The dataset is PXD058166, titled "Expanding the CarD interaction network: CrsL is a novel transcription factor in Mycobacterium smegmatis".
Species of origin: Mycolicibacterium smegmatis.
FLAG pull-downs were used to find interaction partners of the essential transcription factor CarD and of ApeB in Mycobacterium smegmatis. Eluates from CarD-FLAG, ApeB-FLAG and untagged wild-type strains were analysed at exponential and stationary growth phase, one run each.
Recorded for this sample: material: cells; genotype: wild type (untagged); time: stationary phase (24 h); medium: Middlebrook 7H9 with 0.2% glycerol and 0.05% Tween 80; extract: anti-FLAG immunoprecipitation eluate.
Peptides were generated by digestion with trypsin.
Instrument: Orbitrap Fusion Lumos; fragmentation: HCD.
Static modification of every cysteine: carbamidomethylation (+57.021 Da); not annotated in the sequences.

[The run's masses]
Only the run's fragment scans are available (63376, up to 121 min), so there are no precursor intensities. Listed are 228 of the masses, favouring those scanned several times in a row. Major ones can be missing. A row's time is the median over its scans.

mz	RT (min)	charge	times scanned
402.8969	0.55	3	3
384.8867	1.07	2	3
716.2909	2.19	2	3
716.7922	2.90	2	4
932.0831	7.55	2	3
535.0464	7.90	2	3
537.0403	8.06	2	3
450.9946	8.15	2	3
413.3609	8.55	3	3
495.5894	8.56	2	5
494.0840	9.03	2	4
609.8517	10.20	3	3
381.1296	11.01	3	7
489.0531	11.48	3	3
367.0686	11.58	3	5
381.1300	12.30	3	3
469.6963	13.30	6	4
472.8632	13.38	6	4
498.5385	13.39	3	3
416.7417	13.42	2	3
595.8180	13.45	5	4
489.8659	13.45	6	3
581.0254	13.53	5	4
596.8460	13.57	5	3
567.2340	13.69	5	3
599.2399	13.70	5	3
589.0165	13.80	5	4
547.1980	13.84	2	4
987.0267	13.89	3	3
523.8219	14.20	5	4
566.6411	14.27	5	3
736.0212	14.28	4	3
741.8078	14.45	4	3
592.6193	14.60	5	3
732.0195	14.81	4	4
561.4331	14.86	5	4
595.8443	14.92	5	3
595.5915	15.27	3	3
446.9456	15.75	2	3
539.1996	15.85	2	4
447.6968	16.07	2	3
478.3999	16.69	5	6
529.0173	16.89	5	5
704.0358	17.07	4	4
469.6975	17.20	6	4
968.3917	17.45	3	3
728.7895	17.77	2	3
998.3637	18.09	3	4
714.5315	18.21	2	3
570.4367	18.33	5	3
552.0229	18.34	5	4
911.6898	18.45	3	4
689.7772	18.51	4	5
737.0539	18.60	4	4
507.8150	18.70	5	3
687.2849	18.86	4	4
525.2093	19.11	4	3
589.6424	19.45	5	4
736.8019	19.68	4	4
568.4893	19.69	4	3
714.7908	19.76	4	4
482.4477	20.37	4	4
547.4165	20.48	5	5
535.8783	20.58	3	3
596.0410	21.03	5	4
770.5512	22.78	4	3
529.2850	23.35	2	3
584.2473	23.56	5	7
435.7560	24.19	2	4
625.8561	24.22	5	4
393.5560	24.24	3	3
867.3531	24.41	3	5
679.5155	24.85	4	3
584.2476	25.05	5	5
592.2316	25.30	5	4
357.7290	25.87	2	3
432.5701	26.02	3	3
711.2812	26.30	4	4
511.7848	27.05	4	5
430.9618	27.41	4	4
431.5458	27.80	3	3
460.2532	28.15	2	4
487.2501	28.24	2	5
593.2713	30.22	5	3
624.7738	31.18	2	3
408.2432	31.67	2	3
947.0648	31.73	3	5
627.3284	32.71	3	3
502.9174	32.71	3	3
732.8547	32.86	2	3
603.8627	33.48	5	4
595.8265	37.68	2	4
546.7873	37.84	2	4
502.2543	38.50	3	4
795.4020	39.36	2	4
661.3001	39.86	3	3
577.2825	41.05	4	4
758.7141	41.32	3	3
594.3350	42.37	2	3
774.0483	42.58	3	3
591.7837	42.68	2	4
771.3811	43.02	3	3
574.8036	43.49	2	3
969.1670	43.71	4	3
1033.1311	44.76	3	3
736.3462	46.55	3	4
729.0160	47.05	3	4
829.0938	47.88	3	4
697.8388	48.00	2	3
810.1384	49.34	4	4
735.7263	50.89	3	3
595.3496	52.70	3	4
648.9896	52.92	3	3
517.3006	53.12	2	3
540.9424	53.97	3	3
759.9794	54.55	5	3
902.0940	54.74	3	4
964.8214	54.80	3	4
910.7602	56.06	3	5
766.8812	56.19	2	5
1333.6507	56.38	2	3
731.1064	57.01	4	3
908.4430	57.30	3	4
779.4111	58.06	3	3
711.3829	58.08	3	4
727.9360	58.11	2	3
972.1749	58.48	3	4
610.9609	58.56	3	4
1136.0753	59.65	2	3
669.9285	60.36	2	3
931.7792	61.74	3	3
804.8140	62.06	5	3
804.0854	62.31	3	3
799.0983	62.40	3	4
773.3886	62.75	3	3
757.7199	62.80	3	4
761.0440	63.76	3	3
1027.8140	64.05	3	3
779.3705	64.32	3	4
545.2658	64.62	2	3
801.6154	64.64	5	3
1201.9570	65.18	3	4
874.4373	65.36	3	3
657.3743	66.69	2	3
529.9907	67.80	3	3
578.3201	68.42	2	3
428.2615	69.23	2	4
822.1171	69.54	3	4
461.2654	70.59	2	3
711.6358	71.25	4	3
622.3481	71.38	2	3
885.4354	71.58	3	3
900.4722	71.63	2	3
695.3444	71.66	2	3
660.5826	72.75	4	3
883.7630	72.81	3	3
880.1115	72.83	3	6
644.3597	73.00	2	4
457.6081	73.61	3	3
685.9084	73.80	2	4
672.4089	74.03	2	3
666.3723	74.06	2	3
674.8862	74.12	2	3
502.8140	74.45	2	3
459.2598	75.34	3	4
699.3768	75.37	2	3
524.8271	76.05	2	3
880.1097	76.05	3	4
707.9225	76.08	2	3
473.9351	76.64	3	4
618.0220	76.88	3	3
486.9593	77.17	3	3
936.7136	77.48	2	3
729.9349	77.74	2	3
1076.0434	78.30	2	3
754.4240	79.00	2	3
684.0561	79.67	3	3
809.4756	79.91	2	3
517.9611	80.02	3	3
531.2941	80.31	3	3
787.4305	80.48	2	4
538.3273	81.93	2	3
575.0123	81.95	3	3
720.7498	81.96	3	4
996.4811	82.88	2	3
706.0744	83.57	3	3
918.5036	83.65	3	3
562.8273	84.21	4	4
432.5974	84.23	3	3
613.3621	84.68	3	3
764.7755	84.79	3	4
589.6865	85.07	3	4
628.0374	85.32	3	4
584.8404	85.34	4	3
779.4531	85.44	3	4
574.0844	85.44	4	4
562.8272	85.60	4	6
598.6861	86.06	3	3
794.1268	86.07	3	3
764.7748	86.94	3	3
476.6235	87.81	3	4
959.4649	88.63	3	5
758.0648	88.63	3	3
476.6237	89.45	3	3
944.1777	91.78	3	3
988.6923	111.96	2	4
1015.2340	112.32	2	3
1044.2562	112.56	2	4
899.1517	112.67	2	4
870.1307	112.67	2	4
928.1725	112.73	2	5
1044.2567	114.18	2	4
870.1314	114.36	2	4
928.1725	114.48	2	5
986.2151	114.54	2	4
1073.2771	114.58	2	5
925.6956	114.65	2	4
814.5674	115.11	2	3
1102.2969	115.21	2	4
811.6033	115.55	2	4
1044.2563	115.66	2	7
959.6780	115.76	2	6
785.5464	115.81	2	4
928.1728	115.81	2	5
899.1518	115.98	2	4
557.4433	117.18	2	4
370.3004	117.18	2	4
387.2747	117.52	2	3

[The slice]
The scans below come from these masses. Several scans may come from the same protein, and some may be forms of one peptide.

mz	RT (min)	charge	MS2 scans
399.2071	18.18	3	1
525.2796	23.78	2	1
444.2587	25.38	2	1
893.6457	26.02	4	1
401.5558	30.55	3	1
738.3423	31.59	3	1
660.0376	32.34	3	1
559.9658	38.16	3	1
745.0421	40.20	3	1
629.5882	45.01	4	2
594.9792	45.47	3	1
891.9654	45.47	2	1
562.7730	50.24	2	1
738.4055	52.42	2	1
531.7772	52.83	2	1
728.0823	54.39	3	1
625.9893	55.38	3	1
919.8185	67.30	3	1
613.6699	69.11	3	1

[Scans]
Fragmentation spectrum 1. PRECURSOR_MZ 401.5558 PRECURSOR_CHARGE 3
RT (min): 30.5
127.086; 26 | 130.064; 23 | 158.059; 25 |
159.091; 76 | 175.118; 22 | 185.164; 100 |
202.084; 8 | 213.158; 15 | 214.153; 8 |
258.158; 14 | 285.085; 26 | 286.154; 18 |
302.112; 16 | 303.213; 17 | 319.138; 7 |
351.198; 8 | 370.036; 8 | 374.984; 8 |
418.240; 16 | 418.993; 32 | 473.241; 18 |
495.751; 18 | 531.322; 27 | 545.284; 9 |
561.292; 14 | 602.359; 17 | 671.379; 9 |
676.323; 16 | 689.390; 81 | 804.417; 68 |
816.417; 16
Identified fragments:
185.164  a2+
689.390  y6+
159.091  imm. W
804.417  y7+
531.322  y4+
286.154  int. VW
495.751  y8++
602.359  y5+
303.213  y2+
302.112  int. WD
418.240  y3+
213.158  b2+
258.158  int. VW-CO
545.284  y9++
671.379  y6-H2O+
Candidate: IVWDSALDRK - 99%

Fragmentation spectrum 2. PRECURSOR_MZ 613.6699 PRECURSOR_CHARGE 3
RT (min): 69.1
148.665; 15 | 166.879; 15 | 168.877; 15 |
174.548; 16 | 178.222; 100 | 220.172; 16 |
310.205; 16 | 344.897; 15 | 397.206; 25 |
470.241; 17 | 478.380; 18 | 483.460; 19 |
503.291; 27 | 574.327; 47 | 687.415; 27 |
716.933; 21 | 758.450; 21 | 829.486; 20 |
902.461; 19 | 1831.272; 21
Identified fragments:
574.327  y5+
503.291  y4+
687.415  y6+
397.206  int. PLAD
758.450  y7+
829.486  y8+
Candidate: ESNVPLADIAAALAVQTR - 90%

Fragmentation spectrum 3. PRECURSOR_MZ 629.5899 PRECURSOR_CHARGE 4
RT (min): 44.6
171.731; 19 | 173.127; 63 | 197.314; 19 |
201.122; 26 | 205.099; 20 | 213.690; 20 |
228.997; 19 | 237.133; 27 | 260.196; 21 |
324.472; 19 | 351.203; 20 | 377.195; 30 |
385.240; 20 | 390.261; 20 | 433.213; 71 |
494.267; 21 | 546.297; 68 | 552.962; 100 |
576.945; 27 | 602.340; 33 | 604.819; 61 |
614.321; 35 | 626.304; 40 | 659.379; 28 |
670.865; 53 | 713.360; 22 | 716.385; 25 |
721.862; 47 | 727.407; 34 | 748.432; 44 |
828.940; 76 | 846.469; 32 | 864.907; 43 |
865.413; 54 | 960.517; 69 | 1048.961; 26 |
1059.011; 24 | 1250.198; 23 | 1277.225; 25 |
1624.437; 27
Identified fragments: -
Candidate: not identified

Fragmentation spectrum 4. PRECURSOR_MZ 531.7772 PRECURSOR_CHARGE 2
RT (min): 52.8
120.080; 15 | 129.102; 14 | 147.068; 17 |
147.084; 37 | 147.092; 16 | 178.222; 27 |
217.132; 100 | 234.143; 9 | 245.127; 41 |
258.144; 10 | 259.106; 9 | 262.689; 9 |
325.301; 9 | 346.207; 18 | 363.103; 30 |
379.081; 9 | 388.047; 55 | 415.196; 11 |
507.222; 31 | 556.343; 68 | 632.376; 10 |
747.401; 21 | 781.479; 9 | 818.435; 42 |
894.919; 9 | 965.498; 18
Identified fragments:
747.401  y6+
129.102  y1-H2O+
632.376  y5+
234.143  y2+
Candidate: DSLDWLVSK - 90%

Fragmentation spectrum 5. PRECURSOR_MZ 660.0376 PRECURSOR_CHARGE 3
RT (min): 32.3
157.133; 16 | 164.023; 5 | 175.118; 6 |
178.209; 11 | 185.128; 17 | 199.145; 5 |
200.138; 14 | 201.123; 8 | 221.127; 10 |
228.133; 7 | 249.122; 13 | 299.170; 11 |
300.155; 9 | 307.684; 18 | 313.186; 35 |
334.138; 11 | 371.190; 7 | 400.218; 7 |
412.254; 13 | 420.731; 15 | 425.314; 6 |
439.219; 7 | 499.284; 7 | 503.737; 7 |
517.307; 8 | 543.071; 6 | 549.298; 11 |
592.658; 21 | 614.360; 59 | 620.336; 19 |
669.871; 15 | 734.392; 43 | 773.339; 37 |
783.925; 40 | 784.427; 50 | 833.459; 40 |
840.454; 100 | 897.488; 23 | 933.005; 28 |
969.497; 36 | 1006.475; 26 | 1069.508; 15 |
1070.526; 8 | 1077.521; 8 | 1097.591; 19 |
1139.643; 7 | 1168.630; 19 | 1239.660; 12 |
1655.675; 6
Identified fragments:
840.454  y8+
614.360  y6+
784.427  y15++ 13C
734.392  y14++
833.459  y16++
783.925  y15++
969.497  y9+
313.186  b3+
933.005  y18++
897.488  y17++
620.336  y12++
1168.630  y11+
1097.591  y10+
307.684  y6++
185.128  b2+
157.133  a2+
669.871  y13++
420.731  y8++
200.138  int. AK
412.254  b4+
1239.660  y12+
299.170  y6-NH3++
549.298  y10++
300.155  int. EVA
517.307  y5+
228.133  int. QV
371.190  int. EVAA
400.218  int. AAKE
175.118  y1+
199.145  int. VV
Candidate: IAQVVEVAAKEPEPSAAIR - 99%

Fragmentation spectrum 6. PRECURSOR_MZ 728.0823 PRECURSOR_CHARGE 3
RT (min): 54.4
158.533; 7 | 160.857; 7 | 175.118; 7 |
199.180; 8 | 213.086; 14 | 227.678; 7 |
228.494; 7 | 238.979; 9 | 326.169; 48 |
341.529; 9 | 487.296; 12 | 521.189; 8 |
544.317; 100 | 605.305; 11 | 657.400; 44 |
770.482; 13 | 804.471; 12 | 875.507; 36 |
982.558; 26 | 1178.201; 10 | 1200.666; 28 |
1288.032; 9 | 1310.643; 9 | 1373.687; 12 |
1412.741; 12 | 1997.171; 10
Identified fragments:
544.317  y6+
326.169  int. PLD
657.400  y7+
875.507  b8+
1200.666  b11+
982.558  y10+
213.086  int. DP
770.482  y8+
487.296  y5+
804.471  b7+
1412.741  b13+
199.180  a2+
175.118  y1+
Candidate: LLQQLHAAPLDPDLLGAAVAR - 90%

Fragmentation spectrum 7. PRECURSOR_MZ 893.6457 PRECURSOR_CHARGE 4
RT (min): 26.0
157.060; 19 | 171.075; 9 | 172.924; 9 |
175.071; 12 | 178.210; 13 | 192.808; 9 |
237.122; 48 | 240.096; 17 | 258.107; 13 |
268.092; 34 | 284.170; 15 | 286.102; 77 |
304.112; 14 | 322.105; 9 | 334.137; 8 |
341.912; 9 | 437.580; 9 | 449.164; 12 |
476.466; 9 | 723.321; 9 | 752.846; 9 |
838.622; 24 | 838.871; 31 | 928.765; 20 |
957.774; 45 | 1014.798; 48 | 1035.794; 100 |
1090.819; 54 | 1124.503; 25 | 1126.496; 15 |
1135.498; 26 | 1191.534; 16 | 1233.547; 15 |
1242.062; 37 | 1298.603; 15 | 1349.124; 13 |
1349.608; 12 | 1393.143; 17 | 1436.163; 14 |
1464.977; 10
Identified fragments:
1035.794  y26+++
286.102  b3-H2O+
957.774  y24+++
1242.062  y20++
928.765  y23+++
1191.534  y19++
1298.603  y21++
1233.547  y20-NH3++
284.170  y2+
304.112  b3+
1436.163  y24++
1349.124  y22++
449.164  b4-H2O+
175.071  a2+
723.321  y17+++
322.105  int. SM[Oxidation]S
Candidate: DSTYSM[Oxidation]SSTLTLTKDEYERHNSYTCEATHK - 90%

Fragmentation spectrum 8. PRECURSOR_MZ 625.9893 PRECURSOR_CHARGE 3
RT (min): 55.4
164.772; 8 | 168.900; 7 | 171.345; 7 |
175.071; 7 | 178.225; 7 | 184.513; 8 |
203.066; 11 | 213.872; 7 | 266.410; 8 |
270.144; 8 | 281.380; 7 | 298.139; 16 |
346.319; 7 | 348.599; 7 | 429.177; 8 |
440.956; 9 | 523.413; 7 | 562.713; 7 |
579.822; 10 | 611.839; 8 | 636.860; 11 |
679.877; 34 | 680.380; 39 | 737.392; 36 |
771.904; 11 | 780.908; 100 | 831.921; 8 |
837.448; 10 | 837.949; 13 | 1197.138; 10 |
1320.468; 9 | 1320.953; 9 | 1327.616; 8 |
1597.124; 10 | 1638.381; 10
Identified fragments:
780.908  y14++
680.380  y12++ 13C
737.392  y13++
679.877  y12++
298.139  b3-H2O+
837.949  y15++ 13C
203.066  b2+
771.904  y14-H2O++
579.822  y10++
837.448  y15++
175.071  a2+
Candidate: DSISDSLNAPGIDLFRR - 90%

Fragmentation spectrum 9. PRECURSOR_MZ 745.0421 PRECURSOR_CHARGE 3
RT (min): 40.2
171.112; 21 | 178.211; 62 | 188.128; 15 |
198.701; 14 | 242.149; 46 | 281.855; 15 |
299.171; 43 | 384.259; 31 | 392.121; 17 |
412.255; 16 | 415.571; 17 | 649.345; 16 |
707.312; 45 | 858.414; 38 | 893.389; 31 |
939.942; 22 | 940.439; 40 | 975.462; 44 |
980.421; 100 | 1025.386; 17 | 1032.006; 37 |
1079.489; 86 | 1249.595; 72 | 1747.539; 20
Identified fragments:
975.462  y16++
940.439  y15++ 13C
858.414  y14++
1032.006  y17++
939.942  y15++
171.112  b2+
Candidate: AVLAYYQYAAKETDEQTLR - 60%; else other - 40%
Likely also present: LQGIVSWGSGCAQK (2+), giving b2+ 242.149, b3+ 299.171, b4+ 412.255, y7+ 707.312, y8+ 893.389, y9+ 980.421, y10+ 1079.489, y12+ 1249.595

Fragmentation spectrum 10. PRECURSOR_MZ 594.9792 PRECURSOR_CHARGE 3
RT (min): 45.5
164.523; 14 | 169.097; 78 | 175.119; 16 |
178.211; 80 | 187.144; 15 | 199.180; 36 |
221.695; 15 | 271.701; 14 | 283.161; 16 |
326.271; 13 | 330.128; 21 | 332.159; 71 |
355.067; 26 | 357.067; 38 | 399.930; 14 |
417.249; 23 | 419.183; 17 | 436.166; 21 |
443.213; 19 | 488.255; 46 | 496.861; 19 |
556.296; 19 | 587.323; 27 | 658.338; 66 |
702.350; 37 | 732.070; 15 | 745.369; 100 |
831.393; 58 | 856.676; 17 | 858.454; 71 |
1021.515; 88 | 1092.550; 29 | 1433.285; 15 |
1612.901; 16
Identified fragments:
831.393  y7+
488.255  y4+
702.350  y6+
199.180  a2+
587.323  y5+
330.128  int. EAE
556.296  b5+
443.213  int. IEAE
175.119  y1+
Candidate: LIEAELPSVEDVNAQR - 90%

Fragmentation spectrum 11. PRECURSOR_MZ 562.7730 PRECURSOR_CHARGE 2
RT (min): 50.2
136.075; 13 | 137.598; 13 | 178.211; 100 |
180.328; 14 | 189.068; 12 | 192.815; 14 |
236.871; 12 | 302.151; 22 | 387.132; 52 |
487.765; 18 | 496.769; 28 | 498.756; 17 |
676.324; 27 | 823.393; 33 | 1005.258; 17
Identified fragments:
823.393  y7+
676.324  y6+
302.151  b3+
189.068  b2+
Candidate: MGIFDSIADR - 90%

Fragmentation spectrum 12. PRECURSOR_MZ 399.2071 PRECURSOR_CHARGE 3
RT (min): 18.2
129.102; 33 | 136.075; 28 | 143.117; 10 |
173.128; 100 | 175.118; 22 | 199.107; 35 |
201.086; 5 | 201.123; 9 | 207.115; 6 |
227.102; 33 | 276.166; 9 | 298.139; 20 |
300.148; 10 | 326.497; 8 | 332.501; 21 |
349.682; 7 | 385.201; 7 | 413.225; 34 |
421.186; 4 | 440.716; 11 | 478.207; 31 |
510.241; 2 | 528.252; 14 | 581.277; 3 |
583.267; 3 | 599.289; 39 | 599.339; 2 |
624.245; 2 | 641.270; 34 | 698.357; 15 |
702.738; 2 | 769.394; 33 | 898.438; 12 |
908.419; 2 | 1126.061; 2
Identified fragments:
173.128  a2+
599.289  y5+
199.107  int. PE-CO
413.225  y3+
227.102  int. PE
769.394  y7+
175.118  y1+
332.501  y9+++
298.139  int. PEA
698.357  y6+
528.252  y4+
898.438  y8+
440.716  y8-H2O++
300.148  y5++
201.123  b2+
276.166  y2+
385.201  y7++
349.682  y6++
207.115  y3++
201.086  int. EA
583.267  int. PEAVAD
581.277  y5-H2O+
510.241  y4-H2O+
Candidate: SLPEAVADHTR - 99%

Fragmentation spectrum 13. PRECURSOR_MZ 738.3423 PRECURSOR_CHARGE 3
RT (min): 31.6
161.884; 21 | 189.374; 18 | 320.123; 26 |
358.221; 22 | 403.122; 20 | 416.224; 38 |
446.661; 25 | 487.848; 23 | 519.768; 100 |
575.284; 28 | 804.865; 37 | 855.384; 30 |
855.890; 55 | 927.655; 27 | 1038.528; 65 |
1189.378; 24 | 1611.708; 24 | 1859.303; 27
Identified fragments:
519.768  y10++
1038.528  y10+
855.890  y15++ 13C
416.224  y4+
804.865  y14++
855.384  y15++
575.284  y11-H2O++
320.123  b3+
Candidate: FDGAITYYDEPPENGKPSGR - 90%

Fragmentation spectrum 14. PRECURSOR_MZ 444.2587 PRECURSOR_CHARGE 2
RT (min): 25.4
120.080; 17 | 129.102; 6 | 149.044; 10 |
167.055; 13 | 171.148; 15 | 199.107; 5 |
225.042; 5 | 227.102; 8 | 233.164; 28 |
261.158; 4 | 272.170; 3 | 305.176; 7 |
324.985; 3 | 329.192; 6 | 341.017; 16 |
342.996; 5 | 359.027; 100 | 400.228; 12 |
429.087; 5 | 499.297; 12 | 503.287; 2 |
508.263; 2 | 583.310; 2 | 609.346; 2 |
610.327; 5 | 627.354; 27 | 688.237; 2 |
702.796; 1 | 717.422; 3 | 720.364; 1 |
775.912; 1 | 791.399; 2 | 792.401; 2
Identified fragments:
233.164  a2+
627.354  y6+
120.080  imm. F
499.297  y5+
400.228  y4+
329.192  y3+
610.327  y6-NH3+
261.158  b2+
272.170  y2+
Candidate: FIQVAGPR - 99%

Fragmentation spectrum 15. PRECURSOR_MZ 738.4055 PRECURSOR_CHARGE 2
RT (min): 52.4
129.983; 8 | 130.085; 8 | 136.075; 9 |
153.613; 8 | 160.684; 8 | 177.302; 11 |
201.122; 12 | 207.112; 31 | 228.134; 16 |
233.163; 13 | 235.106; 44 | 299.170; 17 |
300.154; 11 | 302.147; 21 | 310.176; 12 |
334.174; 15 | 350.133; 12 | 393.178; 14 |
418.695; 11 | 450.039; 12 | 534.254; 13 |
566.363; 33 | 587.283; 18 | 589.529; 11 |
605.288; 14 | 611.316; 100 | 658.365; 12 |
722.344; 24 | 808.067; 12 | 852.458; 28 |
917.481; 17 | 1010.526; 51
Identified fragments:
299.170  b3+
917.481  y9+
228.134  b2+
658.365  y6+
Candidate: QVALFSATMPAAIR - 90%
Likely also present: SFVEAAQGNDAISAIQPGFYK (3+), giving b2+ 235.106, y2+ 310.176, b3+ 334.174, b5+ 534.254, y5+ 611.316, y7+ 852.458, y9+ 1010.526

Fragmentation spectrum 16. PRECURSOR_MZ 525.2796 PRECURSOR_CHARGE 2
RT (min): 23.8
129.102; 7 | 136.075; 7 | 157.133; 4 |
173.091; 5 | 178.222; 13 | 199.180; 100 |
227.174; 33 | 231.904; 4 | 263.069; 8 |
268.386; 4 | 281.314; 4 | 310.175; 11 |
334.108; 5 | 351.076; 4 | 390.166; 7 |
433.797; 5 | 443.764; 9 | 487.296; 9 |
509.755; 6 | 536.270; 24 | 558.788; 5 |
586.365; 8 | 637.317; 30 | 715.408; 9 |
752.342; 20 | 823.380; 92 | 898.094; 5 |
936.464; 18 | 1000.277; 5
Identified fragments:
199.180  a2+
823.380  y7+
227.174  b2+
637.317  y5+
536.270  y4+
752.342  y6+
936.464  y8+
310.175  y2+
136.075  imm. Y
390.166  int. PEY
129.102  y1-H2O+
Candidate: ILADTPEYK - 99%
Likely also present: M[Oxidation]DAEVAALGR (2+), giving b2+ 263.069, b3+ 334.108, y5+ 487.296, y6+ 586.365, y7+ 715.408

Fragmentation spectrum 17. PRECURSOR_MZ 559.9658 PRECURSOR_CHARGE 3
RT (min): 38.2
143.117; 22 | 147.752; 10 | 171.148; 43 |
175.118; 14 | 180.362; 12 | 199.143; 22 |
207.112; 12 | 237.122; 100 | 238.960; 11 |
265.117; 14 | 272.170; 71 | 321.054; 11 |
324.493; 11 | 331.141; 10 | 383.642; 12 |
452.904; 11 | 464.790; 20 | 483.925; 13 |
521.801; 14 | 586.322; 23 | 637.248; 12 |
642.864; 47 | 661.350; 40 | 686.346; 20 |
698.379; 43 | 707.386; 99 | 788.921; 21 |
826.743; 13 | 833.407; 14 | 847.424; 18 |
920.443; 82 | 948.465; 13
Identified fragments:
237.122  a2+
707.386  y12++
642.864  y11++
698.379  y12-H2O++
586.322  y10++
788.921  y13++
521.801  y9++
265.117  b2+
175.118  y1+
Candidate: TYELEDVTIVPSRR - 90%

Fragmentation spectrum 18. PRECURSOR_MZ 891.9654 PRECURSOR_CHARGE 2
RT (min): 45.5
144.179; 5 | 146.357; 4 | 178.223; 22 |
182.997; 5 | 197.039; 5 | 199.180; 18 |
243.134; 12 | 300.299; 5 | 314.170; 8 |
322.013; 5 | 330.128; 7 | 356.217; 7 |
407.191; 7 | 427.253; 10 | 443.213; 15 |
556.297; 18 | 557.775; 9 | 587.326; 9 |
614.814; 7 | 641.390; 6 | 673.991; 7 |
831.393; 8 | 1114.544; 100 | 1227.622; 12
Same neutral mass as scan 10, in a different charge state and at about the same time. The peaks in common include scan 10's b5+, y5+ and y7+.
Identified fragments:
1114.544  y10+
556.297  b5+
199.180  a2+
443.213  int. IEAE
1227.622  y11+
243.134  int. IE
427.253  b4+
587.326  y5+
557.775  y10++
831.393  y7+
314.170  int. IEA
330.128  int. EAE
356.217  b3+
Candidate: LIEAELPSVEDVNAQR - 90%

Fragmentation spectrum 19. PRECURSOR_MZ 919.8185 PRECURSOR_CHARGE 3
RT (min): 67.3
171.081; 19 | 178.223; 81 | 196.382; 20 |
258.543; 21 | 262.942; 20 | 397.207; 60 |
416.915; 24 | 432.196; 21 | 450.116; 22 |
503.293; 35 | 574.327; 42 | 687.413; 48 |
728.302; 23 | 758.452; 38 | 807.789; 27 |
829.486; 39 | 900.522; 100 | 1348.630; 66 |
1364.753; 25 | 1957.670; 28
Against scan 2, this peptide measures about 918.45 Da heavier. The peaks in common include scan 2's y4+, y5+, y6+, y7+ and y8+.
Identified fragments:
900.522  y9+
1348.630  b11+
397.207  int. PLAD
687.413  y6+
574.327  y5+
829.486  y8+
758.452  y7+
503.293  y4+
Candidate: LIEDYERESNVPLADIAAALAVQTR - 90%

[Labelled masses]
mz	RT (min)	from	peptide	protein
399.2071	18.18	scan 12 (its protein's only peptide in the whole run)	SLPEAVADHTR	mntH (rests on one peptide)
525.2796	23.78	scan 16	ILADTPEYK	deaD
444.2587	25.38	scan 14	FIQVAGPR	deaD
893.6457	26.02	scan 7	DSTYSM[Oxidation]SSTLTLTKDEYERHNSYTCEATHK	-
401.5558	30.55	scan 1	IVWDSALDRK	Uncharacterized protein (A0QS34)
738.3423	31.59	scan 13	FDGAITYYDEPPENGKPSGR	Uncharacterized protein (A0QS34)
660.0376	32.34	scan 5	IAQVVEVAAKEPEPSAAIR	MSMEG_1603
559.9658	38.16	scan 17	TYELEDVTIVPSRR	MSMEG_1603
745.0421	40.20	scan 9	AVLAYYQYAAKETDEQTLR (uncertain)	Uncharacterized protein (A0QS34), if the peptide is right
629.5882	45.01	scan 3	unknown	-
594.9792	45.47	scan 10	LIEAELPSVEDVNAQR	deaD
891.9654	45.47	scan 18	LIEAELPSVEDVNAQR	deaD
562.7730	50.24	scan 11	MGIFDSIADR	Uncharacterized protein (A0QS34)
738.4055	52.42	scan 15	QVALFSATMPAAIR	deaD
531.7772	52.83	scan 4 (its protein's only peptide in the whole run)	DSLDWLVSK	Roadblock/LC7 domain protein (A0QSX7) (rests on one peptide)
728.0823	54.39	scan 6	LLQQLHAAPLDPDLLGAAVAR	MSMEG_1603
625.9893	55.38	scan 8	DSISDSLNAPGIDLFRR	deaD
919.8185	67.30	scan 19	LIEDYERESNVPLADIAAALAVQTR	deaD
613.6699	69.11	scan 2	ESNVPLADIAAALAVQTR	deaD

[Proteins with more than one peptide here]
- Scans 1, 11 and 13: 3 peptides of Uncharacterized protein (MSMEG_1332, A0QS34). These scans cover residues 1-10, 133-142 and 152-171 of its 285 residues. Scan 9 may belong here too.
- Scans 2, 8, 10, 14, 15, 16, 18 and 19: 7 peptides of ATP-dependent RNA helicase DeaD (deaD, A0R2A4). These scans cover residues 188-210, 239-246, 383-398 and 404-445 of its 581 residues.
- Scans 5, 6 and 17: 3 peptides of Uncharacterized oxidoreductase MSMEG_1603/MSMEI_1564 (MSMEG_1603, A0QSU4). These scans cover residues 13-26 and 90-129 of its 375 residues.